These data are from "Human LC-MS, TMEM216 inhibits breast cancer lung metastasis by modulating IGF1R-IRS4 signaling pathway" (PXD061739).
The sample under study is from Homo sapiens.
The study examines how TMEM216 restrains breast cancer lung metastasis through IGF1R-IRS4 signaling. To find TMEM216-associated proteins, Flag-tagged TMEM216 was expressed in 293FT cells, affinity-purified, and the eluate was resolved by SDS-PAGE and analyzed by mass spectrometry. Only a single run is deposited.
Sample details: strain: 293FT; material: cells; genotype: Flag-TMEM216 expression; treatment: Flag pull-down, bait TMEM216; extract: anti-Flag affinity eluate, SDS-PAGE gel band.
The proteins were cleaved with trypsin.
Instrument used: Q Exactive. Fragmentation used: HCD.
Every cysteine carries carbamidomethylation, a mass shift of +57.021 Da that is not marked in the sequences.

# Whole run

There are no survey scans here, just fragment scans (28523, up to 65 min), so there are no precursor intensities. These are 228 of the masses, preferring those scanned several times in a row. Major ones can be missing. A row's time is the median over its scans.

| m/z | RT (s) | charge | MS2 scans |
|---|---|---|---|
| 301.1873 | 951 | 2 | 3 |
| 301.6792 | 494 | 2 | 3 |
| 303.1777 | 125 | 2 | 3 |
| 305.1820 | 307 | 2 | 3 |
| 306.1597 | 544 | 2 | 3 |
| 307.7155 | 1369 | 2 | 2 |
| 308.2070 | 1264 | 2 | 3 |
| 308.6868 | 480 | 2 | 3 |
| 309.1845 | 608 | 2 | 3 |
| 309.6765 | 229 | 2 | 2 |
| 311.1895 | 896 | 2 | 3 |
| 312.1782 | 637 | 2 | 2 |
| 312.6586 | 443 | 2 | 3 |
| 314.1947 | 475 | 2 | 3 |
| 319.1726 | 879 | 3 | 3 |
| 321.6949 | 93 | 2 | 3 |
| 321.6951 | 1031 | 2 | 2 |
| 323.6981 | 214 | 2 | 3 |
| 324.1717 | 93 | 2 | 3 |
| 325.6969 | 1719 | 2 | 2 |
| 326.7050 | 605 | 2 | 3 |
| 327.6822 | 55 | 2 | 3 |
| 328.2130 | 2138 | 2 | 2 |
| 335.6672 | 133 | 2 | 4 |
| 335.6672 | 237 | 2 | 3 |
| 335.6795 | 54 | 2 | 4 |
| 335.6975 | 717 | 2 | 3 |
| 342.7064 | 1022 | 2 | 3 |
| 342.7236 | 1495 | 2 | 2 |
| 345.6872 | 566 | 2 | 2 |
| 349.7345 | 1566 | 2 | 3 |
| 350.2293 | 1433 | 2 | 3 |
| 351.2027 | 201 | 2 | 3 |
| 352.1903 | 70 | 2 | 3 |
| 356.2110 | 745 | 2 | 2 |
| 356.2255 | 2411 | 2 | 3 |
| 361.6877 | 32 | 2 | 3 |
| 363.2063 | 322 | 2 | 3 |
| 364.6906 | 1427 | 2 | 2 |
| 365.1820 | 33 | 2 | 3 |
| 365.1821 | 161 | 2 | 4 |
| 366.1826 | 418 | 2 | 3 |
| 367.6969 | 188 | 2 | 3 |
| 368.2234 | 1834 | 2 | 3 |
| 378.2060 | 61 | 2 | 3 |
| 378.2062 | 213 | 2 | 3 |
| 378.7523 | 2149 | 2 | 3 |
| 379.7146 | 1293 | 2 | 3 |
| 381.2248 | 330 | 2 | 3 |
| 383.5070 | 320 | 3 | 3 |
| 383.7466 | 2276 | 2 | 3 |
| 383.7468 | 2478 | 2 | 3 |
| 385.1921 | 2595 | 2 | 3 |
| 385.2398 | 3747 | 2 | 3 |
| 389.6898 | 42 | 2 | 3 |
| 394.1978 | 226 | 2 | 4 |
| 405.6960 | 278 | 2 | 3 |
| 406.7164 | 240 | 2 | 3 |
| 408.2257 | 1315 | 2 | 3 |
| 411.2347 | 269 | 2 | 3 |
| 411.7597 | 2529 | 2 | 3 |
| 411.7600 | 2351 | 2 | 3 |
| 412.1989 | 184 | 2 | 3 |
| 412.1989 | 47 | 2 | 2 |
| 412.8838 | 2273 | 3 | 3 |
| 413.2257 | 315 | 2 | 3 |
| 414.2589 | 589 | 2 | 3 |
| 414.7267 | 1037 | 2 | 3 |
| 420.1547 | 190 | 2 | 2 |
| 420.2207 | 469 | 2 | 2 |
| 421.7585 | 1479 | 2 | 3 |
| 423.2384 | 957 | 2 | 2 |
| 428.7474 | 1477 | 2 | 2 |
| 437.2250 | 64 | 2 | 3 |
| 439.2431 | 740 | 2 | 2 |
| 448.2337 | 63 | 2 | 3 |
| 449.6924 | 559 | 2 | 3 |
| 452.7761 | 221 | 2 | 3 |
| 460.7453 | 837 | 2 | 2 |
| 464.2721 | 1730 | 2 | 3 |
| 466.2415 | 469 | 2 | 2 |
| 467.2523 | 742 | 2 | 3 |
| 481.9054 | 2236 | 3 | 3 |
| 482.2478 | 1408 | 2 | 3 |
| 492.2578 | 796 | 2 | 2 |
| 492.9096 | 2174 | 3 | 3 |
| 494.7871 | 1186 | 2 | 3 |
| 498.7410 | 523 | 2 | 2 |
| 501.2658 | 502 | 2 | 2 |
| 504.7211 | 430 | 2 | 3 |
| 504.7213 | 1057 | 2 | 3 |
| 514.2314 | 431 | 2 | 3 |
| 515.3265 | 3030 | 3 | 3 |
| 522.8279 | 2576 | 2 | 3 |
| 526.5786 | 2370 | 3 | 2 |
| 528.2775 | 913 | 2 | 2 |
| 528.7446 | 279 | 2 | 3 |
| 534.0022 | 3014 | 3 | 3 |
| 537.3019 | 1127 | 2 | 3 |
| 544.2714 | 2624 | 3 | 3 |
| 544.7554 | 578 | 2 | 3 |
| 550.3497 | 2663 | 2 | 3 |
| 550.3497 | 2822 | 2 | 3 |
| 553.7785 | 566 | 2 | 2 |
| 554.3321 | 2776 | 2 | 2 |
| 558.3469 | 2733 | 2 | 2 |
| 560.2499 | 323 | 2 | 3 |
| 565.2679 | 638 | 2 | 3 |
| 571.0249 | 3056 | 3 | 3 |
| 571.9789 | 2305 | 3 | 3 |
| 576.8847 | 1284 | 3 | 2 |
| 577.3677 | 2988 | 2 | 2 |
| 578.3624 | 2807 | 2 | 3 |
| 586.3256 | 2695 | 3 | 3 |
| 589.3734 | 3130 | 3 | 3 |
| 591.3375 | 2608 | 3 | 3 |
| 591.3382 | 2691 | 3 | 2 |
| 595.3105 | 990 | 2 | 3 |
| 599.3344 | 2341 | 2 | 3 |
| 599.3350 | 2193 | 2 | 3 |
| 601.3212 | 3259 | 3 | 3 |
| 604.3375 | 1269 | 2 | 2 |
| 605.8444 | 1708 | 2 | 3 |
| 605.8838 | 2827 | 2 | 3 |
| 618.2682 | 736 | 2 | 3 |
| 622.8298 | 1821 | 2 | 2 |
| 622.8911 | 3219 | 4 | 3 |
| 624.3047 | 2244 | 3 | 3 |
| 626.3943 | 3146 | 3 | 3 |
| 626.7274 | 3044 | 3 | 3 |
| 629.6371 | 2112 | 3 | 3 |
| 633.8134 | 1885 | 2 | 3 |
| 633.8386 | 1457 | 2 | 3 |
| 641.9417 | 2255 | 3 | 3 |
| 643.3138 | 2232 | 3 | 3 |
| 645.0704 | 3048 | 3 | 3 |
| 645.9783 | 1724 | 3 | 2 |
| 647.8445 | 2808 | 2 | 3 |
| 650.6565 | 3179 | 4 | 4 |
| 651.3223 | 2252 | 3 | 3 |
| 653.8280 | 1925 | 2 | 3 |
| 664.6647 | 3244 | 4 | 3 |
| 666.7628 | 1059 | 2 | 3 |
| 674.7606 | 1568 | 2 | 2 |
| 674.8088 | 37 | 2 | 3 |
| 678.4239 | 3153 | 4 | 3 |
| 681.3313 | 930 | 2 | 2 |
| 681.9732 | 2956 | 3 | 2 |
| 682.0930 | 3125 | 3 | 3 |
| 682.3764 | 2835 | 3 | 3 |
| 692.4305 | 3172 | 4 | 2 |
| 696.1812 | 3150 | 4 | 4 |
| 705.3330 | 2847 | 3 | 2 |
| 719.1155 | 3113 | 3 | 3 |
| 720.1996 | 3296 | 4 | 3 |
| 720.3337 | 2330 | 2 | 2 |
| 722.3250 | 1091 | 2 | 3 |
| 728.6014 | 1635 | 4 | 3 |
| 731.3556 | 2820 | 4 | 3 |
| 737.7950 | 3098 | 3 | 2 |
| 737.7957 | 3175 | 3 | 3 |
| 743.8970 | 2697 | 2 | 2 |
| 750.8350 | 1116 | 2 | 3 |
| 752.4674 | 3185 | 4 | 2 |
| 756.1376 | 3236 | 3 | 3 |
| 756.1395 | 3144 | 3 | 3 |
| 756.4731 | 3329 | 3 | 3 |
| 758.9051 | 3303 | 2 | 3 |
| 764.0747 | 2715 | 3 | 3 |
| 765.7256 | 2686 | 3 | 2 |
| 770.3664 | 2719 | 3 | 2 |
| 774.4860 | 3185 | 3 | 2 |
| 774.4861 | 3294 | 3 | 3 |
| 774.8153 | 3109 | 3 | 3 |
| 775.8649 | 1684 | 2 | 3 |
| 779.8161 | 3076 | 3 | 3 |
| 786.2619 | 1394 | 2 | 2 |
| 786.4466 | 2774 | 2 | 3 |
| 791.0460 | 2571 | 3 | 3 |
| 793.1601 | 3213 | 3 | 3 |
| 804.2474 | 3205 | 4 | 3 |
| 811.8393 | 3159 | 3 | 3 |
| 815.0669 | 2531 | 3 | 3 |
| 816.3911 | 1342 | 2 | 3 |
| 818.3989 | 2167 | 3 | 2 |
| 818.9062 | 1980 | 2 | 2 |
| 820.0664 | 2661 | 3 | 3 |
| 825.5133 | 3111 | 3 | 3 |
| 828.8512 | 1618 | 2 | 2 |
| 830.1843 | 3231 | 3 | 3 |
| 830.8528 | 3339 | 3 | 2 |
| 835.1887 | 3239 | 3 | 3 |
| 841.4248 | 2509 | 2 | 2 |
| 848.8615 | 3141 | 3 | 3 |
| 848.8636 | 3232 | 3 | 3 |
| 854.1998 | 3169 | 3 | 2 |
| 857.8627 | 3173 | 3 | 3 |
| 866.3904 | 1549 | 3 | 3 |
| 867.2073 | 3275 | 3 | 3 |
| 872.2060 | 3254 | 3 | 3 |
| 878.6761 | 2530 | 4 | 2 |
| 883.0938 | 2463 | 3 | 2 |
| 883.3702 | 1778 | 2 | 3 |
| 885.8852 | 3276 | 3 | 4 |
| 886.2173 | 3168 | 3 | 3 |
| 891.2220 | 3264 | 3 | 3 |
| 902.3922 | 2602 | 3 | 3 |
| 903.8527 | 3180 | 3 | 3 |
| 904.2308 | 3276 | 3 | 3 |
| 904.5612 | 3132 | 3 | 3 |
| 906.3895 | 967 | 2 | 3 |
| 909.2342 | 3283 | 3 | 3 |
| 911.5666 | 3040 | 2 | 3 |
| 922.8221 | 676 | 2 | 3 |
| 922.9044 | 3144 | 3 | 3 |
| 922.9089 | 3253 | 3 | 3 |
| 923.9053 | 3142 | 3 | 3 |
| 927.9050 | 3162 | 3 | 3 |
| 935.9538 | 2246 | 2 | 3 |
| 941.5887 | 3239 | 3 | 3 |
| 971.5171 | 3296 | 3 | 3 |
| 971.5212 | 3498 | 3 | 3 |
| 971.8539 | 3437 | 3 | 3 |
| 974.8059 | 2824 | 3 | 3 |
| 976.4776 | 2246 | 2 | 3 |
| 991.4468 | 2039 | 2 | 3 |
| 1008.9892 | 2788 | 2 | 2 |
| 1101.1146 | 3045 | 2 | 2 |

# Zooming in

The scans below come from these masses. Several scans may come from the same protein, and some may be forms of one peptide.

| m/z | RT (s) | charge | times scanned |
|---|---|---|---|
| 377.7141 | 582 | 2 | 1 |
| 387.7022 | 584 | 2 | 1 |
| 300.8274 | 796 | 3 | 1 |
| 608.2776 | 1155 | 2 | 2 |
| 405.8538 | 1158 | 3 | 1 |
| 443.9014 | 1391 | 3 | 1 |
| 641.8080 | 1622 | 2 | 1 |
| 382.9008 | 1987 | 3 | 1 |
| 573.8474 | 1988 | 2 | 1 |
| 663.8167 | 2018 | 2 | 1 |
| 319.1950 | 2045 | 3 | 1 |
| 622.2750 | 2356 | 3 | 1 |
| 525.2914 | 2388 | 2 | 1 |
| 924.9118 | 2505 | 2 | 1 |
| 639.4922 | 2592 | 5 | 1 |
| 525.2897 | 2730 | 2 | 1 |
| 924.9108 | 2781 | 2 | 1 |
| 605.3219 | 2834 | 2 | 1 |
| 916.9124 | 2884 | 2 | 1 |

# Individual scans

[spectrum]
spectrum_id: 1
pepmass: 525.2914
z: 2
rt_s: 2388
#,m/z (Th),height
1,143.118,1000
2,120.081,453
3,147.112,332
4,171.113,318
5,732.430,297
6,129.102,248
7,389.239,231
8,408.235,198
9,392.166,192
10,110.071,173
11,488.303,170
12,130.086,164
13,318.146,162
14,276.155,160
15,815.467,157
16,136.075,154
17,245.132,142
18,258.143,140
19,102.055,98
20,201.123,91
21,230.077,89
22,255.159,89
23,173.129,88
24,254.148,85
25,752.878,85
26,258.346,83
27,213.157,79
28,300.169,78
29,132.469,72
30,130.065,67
Proposed peptides:
- GLM(ox)MLVLEK | firm
From: RAD50-interacting protein 1 (RINT1, Q6NUQ1)
Matched peaks:
* 102.055 = imm. E
* 129.102 = y1-H2O+
* 130.086 = y1-NH3+
* 143.118 = a2+
* 147.112 = y1+
* 171.113 = b2+
* 213.157 = int. LV
* 245.132 = int. ML
* 254.148 = b3-CH4SO+
* 258.143 = y2-H2O+
* 276.155 = y2+
* 318.146 = b3+
* 389.239 = y3+
* 392.166 = int. LM(ox)M
* 488.303 = y4+
* 732.430 = y6+
* 815.467 = y7-CH4SO+

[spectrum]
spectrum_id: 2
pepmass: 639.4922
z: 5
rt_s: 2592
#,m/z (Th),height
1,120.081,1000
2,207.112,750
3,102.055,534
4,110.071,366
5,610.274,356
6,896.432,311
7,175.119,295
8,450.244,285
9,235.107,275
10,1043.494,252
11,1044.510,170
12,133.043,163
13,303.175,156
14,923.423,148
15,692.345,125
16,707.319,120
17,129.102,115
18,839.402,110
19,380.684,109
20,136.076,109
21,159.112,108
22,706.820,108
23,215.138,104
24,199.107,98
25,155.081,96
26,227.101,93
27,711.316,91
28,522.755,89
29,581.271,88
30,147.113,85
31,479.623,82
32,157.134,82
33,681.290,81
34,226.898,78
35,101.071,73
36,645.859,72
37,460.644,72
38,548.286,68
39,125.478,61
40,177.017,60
Proposed peptides:
- ELHSVHGYPGTFASCMHILSEETCFQR | good
From: RAD50-interacting protein 1 (RINT1, Q6NUQ1)
Matched peaks:
* 101.071 = imm. Q
* 102.055 = a1+
* 110.071 = imm. H
* 120.081 = imm. F
* 133.043 = imm. C(cam)
* 136.076 = imm. Y
* 155.081 = int. PG
* 175.119 = y1+
* 215.138 = a2+
* 303.175 = y2+
* 380.684 = b7++
* 450.244 = y3+
* 548.286 = b5-H2O+
* 610.274 = y4+
* 711.316 = y5+
* 923.423 = b8+

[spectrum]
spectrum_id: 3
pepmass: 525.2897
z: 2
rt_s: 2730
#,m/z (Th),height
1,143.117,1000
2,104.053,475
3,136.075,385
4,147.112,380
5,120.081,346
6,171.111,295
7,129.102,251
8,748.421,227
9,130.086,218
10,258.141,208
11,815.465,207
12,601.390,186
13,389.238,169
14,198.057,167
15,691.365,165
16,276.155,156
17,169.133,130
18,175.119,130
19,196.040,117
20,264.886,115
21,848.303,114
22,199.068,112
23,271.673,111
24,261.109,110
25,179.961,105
Same precursor as scan 1, but 6 min later. A modification may sit on another residue here, which would move the fragments between the two sites. The peaks in common include that scan's b2+, y1+, y2+ and y3+.
Proposed peptides:
- GLMM(ox)LVLEK | good
From: RAD50-interacting protein 1 (RINT1, Q6NUQ1)
Matched peaks:
* 104.053 = imm. M
* 129.102 = y1-H2O+
* 130.086 = y1-NH3+
* 143.117 = a2+
* 147.112 = y1+
* 171.111 = b2+
* 258.141 = y2-H2O+
* 276.155 = y2+
* 389.238 = y3+
* 601.390 = y5+
* 748.421 = y6+
* 815.465 = y7-CH4SO+

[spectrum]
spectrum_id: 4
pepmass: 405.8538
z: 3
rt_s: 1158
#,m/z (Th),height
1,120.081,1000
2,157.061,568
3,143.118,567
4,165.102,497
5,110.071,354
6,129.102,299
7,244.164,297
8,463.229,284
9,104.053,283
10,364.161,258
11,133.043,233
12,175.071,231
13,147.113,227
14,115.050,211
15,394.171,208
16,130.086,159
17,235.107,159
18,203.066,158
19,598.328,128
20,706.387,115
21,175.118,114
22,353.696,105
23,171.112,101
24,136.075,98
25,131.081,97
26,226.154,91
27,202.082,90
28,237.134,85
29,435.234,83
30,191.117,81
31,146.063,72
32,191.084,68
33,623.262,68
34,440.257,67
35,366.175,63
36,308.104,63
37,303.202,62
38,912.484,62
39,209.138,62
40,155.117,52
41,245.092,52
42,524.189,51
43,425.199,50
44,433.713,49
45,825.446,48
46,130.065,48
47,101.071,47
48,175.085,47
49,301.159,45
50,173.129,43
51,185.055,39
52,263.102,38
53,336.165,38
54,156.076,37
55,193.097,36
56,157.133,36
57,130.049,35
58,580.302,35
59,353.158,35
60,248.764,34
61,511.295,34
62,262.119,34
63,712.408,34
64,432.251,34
Proposed peptides:
- SDFCPEHVPK | firm
From: TLC domain-containing protein 1 (TLCD1, Q96CP7)
Matched peaks:
* 110.071 = imm. H
* 120.081 = imm. F
* 129.102 = y1-H2O+
* 130.086 = y1-NH3+
* 133.043 = imm. C(cam)
* 147.113 = y1+
* 175.071 = a2+
* 185.055 = b2-H2O+
* 203.066 = b2+
* 226.154 = y2-H2O+
* 244.164 = y2+
* 353.696 = y6++
* 364.161 = int. PEH
* 366.175 = int. EHV
* 425.199 = y7-NH3++
* 433.713 = y7++
* 463.229 = int. PEHV
* 524.189 = int. CPEH
* 706.387 = y6+

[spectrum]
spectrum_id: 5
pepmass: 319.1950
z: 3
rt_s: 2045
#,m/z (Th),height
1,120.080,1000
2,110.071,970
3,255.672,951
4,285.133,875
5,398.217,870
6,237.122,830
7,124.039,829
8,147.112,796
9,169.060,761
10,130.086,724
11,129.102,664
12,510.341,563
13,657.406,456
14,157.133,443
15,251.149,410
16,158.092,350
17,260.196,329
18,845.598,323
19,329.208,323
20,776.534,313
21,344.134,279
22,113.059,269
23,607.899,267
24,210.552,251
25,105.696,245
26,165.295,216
Proposed peptides:
- NAIFHLLK | firm
From: Condensin-2 complex subunit D3 (NCAPD3, P42695)
Matched peaks:
* 110.071 = imm. H
* 120.080 = imm. F
* 129.102 = y1-H2O+
* 130.086 = y1-NH3+
* 147.112 = y1+
* 158.092 = a2+
* 169.060 = b2-NH3+
* 251.149 = int. HL
* 255.672 = y4++
* 260.196 = y2+
* 285.133 = int. FH
* 329.208 = y5++
* 398.217 = int. IFH
* 510.341 = y4+
* 657.406 = y5+

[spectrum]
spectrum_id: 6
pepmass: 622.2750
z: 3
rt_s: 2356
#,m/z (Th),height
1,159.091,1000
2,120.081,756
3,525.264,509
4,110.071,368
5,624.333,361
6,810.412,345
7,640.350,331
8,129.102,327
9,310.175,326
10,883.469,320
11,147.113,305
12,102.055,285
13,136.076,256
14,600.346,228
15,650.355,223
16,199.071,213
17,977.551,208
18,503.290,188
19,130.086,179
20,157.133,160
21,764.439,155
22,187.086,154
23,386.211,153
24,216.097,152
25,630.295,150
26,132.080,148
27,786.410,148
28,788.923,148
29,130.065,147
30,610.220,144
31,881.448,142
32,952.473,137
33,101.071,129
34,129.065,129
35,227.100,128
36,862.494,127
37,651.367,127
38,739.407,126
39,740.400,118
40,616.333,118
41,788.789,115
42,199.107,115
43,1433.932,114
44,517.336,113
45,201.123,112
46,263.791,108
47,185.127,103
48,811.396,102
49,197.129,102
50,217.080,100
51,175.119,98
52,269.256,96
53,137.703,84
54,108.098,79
Proposed peptides:
- M(ox)DSM(ox)LSSEAAWVSQYK | firm
From: RAD50-interacting protein 1 (RINT1, Q6NUQ1)
Matched peaks:
* 101.071 = imm. Q
* 102.055 = imm. E
* 129.102 = y1-H2O+
* 130.086 = y1-NH3+
* 136.076 = imm. Y
* 147.113 = y1+
* 159.091 = imm. W
* 199.071 = b2-CH4SO+
* 310.175 = y2+
* 525.264 = y4+
* 610.220 = b5+
* 624.333 = y5+
* 810.412 = y6+
* 881.448 = y7+

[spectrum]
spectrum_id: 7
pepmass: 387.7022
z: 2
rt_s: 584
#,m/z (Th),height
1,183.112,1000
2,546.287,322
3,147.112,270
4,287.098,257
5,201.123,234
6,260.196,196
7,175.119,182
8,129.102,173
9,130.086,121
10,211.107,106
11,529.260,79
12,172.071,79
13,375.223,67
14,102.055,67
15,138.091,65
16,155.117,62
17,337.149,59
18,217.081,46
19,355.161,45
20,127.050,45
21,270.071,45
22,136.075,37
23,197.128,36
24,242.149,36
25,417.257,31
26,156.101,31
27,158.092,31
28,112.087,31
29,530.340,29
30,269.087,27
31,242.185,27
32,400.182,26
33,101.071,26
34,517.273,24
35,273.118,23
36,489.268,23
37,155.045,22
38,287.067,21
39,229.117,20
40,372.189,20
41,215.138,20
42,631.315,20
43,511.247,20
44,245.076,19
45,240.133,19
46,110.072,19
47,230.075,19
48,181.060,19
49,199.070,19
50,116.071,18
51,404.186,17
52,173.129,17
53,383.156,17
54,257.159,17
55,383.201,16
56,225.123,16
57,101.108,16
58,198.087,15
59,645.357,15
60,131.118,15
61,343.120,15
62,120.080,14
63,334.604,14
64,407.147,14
Proposed peptides:
- EVGNDLK | firm
From: RAD50-interacting protein 1 (RINT1, Q6NUQ1)
Matched peaks:
* 101.108 = imm. K
* 102.055 = a1+
* 129.102 = y1-H2O+
* 130.086 = y1-NH3+
* 147.112 = y1+
* 201.123 = a2+
* 211.107 = b2-H2O+
* 229.117 = b2+
* 242.185 = y2-H2O+
* 260.196 = y2+
* 287.098 = int. GND
* 372.189 = a4+
* 375.223 = y3+
* 383.156 = b4-NH3+
* 400.182 = b4+
* 489.268 = y4+
* 529.260 = y5-NH3+
* 546.287 = y5+
* 645.357 = y6+

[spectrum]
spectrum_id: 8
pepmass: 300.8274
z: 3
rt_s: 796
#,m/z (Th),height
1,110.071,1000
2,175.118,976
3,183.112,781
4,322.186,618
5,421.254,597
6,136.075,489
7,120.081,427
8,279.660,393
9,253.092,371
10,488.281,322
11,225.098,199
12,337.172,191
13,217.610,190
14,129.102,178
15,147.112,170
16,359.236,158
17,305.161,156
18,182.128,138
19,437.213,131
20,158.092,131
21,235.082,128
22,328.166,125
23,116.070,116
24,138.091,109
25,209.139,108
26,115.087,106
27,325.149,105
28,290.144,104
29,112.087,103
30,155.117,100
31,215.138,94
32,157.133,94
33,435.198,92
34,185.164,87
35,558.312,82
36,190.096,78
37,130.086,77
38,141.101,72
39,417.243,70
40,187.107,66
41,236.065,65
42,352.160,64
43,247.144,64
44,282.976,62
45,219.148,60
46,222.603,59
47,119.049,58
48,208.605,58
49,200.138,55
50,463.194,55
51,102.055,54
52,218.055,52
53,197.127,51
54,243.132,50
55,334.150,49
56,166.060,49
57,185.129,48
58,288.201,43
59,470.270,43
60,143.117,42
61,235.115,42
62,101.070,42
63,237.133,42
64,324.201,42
Proposed peptides:
- QVDHVFR | firm
From: RAD50-interacting protein 1 (RINT1, Q6NUQ1)
Matched peaks:
* 101.070 = a1+
* 110.071 = imm. H
* 112.087 = imm. R-NH3
* 120.081 = imm. F
* 158.092 = y1-NH3+
* 175.118 = y1+
* 200.138 = a2+
* 209.139 = int. HV-CO
* 219.148 = int. VF-CO
* 225.098 = int. DH-CO
* 237.133 = int. HV
* 247.144 = int. VF
* 253.092 = int. DH
* 279.660 = y4++
* 290.144 = b5++
* 305.161 = y2-NH3+
* 322.186 = y2+
* 325.149 = b3-H2O+
* 328.166 = y5-H2O++
* 337.172 = y5++
* 352.160 = int. VDH
* 421.254 = y3+
* 463.194 = b4-NH3+
* 558.312 = y4+

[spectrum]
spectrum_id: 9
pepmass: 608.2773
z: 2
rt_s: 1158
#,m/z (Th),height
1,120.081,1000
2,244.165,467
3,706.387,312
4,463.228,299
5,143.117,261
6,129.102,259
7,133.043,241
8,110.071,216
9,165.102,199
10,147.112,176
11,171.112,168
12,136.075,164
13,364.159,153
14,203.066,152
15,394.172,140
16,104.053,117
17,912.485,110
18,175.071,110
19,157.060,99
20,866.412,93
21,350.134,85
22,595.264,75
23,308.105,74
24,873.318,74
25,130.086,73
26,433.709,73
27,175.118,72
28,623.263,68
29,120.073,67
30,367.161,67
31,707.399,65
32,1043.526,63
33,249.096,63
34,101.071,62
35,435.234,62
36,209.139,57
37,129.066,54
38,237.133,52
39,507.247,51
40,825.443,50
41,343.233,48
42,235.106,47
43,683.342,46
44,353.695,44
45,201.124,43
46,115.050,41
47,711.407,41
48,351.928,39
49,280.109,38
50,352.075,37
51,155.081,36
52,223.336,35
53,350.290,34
The same neutral mass as scan 4, in a different charge state and at about the same time. Recurring here: scan 4's b2+, y1+, y2+, y6+, y6++ and y7++.
Proposed peptides:
- SDFCPEHVPK | firm
From: TLC domain-containing protein 1 (TLCD1, Q96CP7)
Matched peaks:
* 110.071 = imm. H
* 120.081 = imm. F
* 129.102 = y1-H2O+
* 130.086 = y1-NH3+
* 133.043 = imm. C(cam)
* 147.112 = y1+
* 175.071 = a2+
* 203.066 = b2+
* 209.139 = int. HV-CO
* 237.133 = int. HV
* 244.165 = y2+
* 280.109 = int. FC-CO
* 308.105 = int. FC
* 343.233 = y3+
* 350.134 = b3+
* 353.695 = y6++
* 364.159 = int. PEH
* 433.709 = y7++
* 463.228 = int. PEHV
* 507.247 = y8++
* 706.387 = y6+
* 866.412 = y7+
* 873.318 = b7+

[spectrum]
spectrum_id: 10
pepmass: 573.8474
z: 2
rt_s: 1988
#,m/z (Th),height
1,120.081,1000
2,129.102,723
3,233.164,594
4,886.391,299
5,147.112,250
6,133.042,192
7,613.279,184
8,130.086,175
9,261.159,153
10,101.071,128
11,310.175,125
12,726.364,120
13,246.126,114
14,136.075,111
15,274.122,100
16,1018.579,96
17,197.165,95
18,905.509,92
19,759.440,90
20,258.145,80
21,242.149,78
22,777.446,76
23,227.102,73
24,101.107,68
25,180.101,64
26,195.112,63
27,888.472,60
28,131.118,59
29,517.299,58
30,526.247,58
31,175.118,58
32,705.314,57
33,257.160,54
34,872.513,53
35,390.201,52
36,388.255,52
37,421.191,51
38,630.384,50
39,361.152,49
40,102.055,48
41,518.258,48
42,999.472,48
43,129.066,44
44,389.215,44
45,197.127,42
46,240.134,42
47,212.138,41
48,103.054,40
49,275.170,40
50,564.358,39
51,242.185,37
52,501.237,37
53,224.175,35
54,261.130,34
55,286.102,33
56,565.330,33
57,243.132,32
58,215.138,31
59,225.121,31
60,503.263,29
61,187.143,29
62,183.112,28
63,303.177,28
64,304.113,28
Proposed peptides:
- KLQFLELQK | firm
From: RAD50-interacting protein 1 (RINT1, Q6NUQ1)
Matched peaks:
* 101.071 = imm. Q
* 101.107 = a1+
* 102.055 = imm. E
* 120.081 = imm. F
* 129.102 = y1-H2O+
* 130.086 = y1-NH3+
* 147.112 = y1+
* 224.175 = b2-H2O+
* 242.185 = b2+
* 257.160 = y2-H2O+
* 258.145 = y2-NH3+
* 275.170 = y2+
* 388.255 = y3+
* 389.215 = int. LQF
* 390.201 = int. FLE
* 517.299 = y4+
* 518.258 = int. QFLE
* 565.330 = precursor-NH3++
* 630.384 = y5+
* 759.440 = b6+
* 777.446 = y6+
* 872.513 = b7+
* 888.472 = y7-NH3+
* 905.509 = y7+
* 1018.579 = y8+

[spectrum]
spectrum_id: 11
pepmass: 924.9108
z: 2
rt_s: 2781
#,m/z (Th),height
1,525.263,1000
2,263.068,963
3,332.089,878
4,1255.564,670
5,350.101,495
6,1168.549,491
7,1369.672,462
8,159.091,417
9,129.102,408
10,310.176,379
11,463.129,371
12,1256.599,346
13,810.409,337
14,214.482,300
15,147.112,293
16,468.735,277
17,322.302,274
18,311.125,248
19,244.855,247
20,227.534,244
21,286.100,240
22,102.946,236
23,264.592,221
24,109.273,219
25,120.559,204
Relative to scan 6, the neutral mass is about 16.00 Da lighter. Recurring here: scan 6's y1+, y2+, y4+ and y6+.
Proposed peptides:
- M(ox)DSMLSSEAAWVSQYK | good
From: RAD50-interacting protein 1 (RINT1, Q6NUQ1)
Matched peaks:
* 129.102 = y1-H2O+
* 147.112 = y1+
* 159.091 = imm. W
* 263.068 = b2+
* 286.100 = b3-CH4SO+
* 310.176 = y2+
* 332.089 = b3-H2O+
* 350.101 = b3+
* 463.129 = b4-H2O+
* 525.263 = y4+
* 810.409 = y6+
* 1168.549 = y10+

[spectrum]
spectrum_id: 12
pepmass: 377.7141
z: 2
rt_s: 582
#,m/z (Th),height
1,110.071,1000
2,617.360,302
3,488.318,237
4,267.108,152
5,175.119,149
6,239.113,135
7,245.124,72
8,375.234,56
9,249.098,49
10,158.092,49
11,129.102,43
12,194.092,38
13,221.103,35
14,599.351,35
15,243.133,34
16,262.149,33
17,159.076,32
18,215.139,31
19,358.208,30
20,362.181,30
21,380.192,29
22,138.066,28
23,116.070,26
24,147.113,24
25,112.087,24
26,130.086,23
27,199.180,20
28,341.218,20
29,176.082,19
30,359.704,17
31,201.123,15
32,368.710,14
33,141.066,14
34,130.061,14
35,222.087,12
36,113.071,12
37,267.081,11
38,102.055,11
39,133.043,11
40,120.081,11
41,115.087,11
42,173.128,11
Proposed peptides:
- HTAGAGLK | good
From: ATP-sensitive inward rectifier potassium channel 15 (KCNJ15, Q99712)
Matched peaks:
* 110.071 = imm. H
* 129.102 = y1-H2O+
* 130.086 = y1-NH3+
* 147.113 = y1+
* 221.103 = b2-H2O+
* 239.113 = b2+
* 368.710 = precursor-H2O++
* 599.351 = y7-H2O+
* 617.360 = y7+

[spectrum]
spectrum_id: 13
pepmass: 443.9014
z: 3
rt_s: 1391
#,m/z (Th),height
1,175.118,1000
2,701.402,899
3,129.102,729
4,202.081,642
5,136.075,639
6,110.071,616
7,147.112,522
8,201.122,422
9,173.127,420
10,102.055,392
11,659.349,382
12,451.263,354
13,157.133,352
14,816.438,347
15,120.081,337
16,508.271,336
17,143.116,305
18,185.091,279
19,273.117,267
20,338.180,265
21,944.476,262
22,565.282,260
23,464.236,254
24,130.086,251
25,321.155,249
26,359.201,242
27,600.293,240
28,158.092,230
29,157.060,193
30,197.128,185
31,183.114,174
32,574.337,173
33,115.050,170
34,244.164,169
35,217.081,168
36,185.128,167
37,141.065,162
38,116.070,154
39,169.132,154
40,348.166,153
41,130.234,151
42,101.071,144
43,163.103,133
Proposed peptides:
- ISNAQDHLLYR | firm
From: TLC domain-containing protein 1 (TLCD1, Q96CP7)
Matched peaks:
* 101.071 = imm. Q
* 110.071 = imm. H
* 136.075 = imm. Y
* 158.092 = y1-NH3+
* 173.127 = a2+
* 175.118 = y1+
* 183.114 = b2-H2O+
* 201.122 = b2+
* 202.081 = int. SN
* 273.117 = int. SNA
* 321.155 = y2-NH3+
* 338.180 = y2+
* 451.263 = y3+
* 464.236 = y7-NH3++
* 508.271 = y8++
* 565.282 = y9++
* 600.293 = y10-NH3++
* 701.402 = y5+
* 816.438 = y6+
* 944.476 = y7+

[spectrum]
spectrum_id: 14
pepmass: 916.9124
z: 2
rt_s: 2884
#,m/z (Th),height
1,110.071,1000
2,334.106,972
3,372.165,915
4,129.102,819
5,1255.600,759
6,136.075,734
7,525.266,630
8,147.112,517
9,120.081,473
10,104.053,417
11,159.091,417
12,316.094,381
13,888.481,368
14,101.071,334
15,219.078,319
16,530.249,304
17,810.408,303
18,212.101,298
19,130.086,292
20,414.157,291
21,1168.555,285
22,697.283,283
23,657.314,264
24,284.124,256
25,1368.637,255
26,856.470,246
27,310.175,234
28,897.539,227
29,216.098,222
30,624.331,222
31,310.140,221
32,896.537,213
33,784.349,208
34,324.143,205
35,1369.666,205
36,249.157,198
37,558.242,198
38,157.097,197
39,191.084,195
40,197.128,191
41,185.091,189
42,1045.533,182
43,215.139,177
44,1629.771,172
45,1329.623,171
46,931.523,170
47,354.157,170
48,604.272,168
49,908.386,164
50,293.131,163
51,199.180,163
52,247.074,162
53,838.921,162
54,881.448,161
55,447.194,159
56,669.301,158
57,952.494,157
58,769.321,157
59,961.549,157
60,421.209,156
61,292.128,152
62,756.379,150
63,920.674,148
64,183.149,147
Against scan 11, this peptide measures about 16.00 Da lighter. Shared peaks include scan 11's y1+, y2+, y4+, y6+ and y10+. Shifted by that mass: that scan's b2+ to 247.074, b3+ to 334.106.
Proposed peptides:
- MDSMLSSEAAWVSQYK | firm
From: RAD50-interacting protein 1 (RINT1, Q6NUQ1)
Matched peaks:
* 101.071 = imm. Q
* 104.053 = imm. M
* 129.102 = y1-H2O+
* 130.086 = y1-NH3+
* 136.075 = imm. Y
* 147.112 = y1+
* 159.091 = imm. W
* 219.078 = a2+
* 247.074 = b2+
* 310.175 = y2+
* 316.094 = b3-H2O+
* 334.106 = b3+
* 421.209 = y3-NH3+
* 525.266 = y4+
* 624.331 = y5+
* 810.408 = y6+
* 881.448 = y7+
* 908.386 = precursor-NH3++
* 952.494 = y8+
* 1168.555 = y10+
* 1255.600 = y11+

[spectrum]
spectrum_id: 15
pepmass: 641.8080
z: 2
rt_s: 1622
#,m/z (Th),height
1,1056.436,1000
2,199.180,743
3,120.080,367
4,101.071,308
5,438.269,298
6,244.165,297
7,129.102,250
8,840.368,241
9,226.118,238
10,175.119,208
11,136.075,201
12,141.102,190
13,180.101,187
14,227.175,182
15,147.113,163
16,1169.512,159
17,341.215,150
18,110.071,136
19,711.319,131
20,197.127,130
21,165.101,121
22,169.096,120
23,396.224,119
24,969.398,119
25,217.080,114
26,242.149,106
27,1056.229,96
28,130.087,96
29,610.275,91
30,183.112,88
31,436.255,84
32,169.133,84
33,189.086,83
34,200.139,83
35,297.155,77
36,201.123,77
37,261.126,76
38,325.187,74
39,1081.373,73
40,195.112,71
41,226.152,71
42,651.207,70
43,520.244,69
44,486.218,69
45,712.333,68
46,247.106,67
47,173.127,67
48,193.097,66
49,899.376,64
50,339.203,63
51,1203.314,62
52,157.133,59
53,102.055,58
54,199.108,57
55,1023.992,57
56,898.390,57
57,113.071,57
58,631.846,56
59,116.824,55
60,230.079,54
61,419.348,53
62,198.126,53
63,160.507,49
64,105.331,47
Against scan 2, the neutral mass is about 1910.82 Da lighter. Shared peaks include that scan's y1+, y4+ and y5+.
Proposed peptides:
- ILSEETCFQR | firm
From: RAD50-interacting protein 1 (RINT1, Q6NUQ1)
Matched peaks:
* 101.071 = imm. Q
* 102.055 = imm. E
* 120.080 = imm. F
* 175.119 = y1+
* 199.180 = a2+
* 227.175 = b2+
* 610.275 = y4+
* 711.319 = y5+
* 840.368 = y6+
* 969.398 = y7+
* 1056.436 = y8+
* 1169.512 = y9+

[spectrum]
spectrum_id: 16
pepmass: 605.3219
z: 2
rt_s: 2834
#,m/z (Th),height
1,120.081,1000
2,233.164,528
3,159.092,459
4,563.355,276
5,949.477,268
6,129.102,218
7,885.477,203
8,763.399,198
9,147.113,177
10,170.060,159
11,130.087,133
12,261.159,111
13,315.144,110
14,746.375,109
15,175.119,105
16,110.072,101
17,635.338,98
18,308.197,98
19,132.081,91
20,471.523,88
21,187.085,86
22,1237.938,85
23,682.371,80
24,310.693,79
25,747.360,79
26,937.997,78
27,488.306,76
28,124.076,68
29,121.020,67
Proposed peptides:
- IFWQM(ox)LVEK | firm
From: RAD50-interacting protein 1 (RINT1, Q6NUQ1)
Matched peaks:
* 120.081 = imm. F
* 129.102 = y1-H2O+
* 130.087 = y1-NH3+
* 147.113 = y1+
* 159.092 = imm. W
* 233.164 = a2+
* 261.159 = b2+
* 315.144 = int. WQ
* 488.306 = y4+
* 635.338 = y5+
* 746.375 = y6-NH3+
* 763.399 = y6+
* 885.477 = y7-CH4SO+
* 949.477 = y7+

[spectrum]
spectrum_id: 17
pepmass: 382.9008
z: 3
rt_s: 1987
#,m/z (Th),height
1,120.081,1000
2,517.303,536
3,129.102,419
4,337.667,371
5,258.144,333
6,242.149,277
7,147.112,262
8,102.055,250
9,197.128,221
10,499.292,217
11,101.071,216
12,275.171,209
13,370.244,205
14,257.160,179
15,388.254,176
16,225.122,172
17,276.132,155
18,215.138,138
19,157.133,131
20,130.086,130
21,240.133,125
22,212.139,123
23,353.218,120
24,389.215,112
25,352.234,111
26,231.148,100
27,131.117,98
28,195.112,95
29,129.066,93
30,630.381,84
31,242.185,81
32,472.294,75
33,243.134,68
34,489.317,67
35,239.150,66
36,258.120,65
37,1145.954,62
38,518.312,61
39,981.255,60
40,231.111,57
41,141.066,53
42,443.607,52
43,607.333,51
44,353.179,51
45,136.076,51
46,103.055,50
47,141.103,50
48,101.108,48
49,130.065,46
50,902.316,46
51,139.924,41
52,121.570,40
Same neutral mass as scan 10, at another charge and at about the same time. Recurring here: scan 10's b2+, y1+, y2+, y3+ and y5+.
Proposed peptides:
- KLQFLELQK | firm
From: RAD50-interacting protein 1 (RINT1, Q6NUQ1)
Matched peaks:
* 101.071 = imm. Q
* 101.108 = a1+
* 102.055 = imm. E
* 120.081 = imm. F
* 129.102 = y1-H2O+
* 130.086 = y1-NH3+
* 147.112 = y1+
* 215.138 = int. LE-CO
* 225.122 = int. LE-H2O
* 242.149 = int. LQ
* 242.185 = b2+
* 243.134 = int. LE
* 257.160 = y2-H2O+
* 258.144 = y2-NH3+
* 275.171 = y2+
* 276.132 = int. QF
* 352.234 = b3-H2O+
* 353.218 = b3-NH3+
* 370.244 = b3+
* 388.254 = y3+
* 389.215 = int. LQF
* 630.381 = y5+

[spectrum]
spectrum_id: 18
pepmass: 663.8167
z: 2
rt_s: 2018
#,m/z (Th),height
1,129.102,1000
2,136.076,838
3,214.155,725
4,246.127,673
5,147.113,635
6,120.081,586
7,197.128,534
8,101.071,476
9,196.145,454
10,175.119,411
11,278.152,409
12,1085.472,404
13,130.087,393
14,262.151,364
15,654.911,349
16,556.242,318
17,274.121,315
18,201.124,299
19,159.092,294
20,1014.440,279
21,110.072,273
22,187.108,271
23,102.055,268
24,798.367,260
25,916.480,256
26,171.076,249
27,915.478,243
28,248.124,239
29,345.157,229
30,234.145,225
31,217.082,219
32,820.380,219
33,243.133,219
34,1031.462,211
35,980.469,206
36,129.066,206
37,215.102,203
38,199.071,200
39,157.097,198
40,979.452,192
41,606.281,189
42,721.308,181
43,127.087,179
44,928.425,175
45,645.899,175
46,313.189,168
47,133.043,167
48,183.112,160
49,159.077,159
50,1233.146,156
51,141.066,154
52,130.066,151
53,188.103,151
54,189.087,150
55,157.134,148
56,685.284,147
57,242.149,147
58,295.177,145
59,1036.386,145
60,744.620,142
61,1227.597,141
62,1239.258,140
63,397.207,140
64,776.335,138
Proposed peptides:
- QLASELEYDMK | firm
From: Condensin-2 complex subunit D3 (NCAPD3, P42695)
Matched peaks:
* 101.071 = a1+
* 102.055 = imm. E
* 129.102 = y1-H2O+
* 130.087 = y1-NH3+
* 136.076 = imm. Y
* 147.113 = y1+
* 214.155 = a2+
* 242.149 = b2+
* 278.152 = y2+
* 295.177 = b3-H2O+
* 313.189 = b3+
* 556.242 = y4+
* 685.284 = y5+
* 798.367 = y6+
* 1014.440 = y8+
* 1031.462 = b9-H2O+
* 1085.472 = y9+

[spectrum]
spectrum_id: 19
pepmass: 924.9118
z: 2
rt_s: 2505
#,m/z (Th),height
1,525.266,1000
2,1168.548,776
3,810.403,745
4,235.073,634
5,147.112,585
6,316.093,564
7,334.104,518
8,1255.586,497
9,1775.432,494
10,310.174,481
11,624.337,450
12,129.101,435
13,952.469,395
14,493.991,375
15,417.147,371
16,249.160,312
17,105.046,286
Same precursor as scan 11, but 5 min earlier. A modification may sit on another residue here, which would move the fragments between the two sites. The peaks in common include that scan's y1+, y2+, y4+, y6+ and y10+.
Proposed peptides:
- MDSM(ox)LSSEAAWVSQYK | firm
From: RAD50-interacting protein 1 (RINT1, Q6NUQ1)
Matched peaks:
* 129.101 = y1-H2O+
* 147.112 = y1+
* 235.073 = int. SM(ox)
* 310.174 = y2+
* 316.093 = b3-H2O+
* 334.104 = b3+
* 525.266 = y4+
* 624.337 = y5+
* 810.403 = y6+
* 952.469 = y8+
* 1168.548 = y10+
* 1255.586 = y11+

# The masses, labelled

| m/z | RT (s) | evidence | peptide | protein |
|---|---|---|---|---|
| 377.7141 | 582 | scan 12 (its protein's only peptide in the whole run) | HTAGAGLK | KCNJ15 (rests on one peptide) |
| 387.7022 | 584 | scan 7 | EVGNDLK | RINT1 |
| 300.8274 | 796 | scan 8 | QVDHVFR | RINT1 |
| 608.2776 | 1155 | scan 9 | SDFCPEHVPK | TLCD1 |
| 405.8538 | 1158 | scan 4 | SDFCPEHVPK | TLCD1 |
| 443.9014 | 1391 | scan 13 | ISNAQDHLLYR | TLCD1 |
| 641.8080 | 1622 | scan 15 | ILSEETCFQR | RINT1 |
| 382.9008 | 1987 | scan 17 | KLQFLELQK | RINT1 |
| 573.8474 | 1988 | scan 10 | KLQFLELQK | RINT1 |
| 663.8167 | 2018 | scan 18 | QLASELEYDMK | NCAPD3 |
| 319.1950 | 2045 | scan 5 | NAIFHLLK | NCAPD3 |
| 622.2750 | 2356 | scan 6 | M(ox)DSM(ox)LSSEAAWVSQYK | RINT1 |
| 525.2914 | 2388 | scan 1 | GLM(ox)MLVLEK | RINT1 |
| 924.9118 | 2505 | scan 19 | MDSM(ox)LSSEAAWVSQYK | RINT1 |
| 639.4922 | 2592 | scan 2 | ELHSVHGYPGTFASCMHILSEETCFQR | RINT1 |
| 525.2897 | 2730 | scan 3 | GLMM(ox)LVLEK | RINT1 |
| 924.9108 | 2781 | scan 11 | M(ox)DSMLSSEAAWVSQYK | RINT1 |
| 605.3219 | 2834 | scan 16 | IFWQM(ox)LVEK | RINT1 |
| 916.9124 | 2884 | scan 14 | MDSMLSSEAAWVSQYK | RINT1 |

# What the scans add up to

- Scans 1, 2, 3, 6, 7, 8, 10, 11, 14, 15, 16, 17 and 19: 8 peptides of RAD50-interacting protein 1 (RINT1, Q6NUQ1). These scans cover residues 63-69, 375-383, 411-437, 450-465, 502-510, 610-616 and 673-681 of its 792 residues.
- Scans 4, 9 and 13: 2 peptides of TLC domain-containing protein 1 (TLCD1, Q96CP7). These scans cover residues 159-169 and 228-237 of its 247 residues.
- Scans 5 and 18: 2 peptides of Condensin-2 complex subunit D3 (NCAPD3, P42695). These scans cover residues 214-221 and 1247-1257 of its 1498 residues.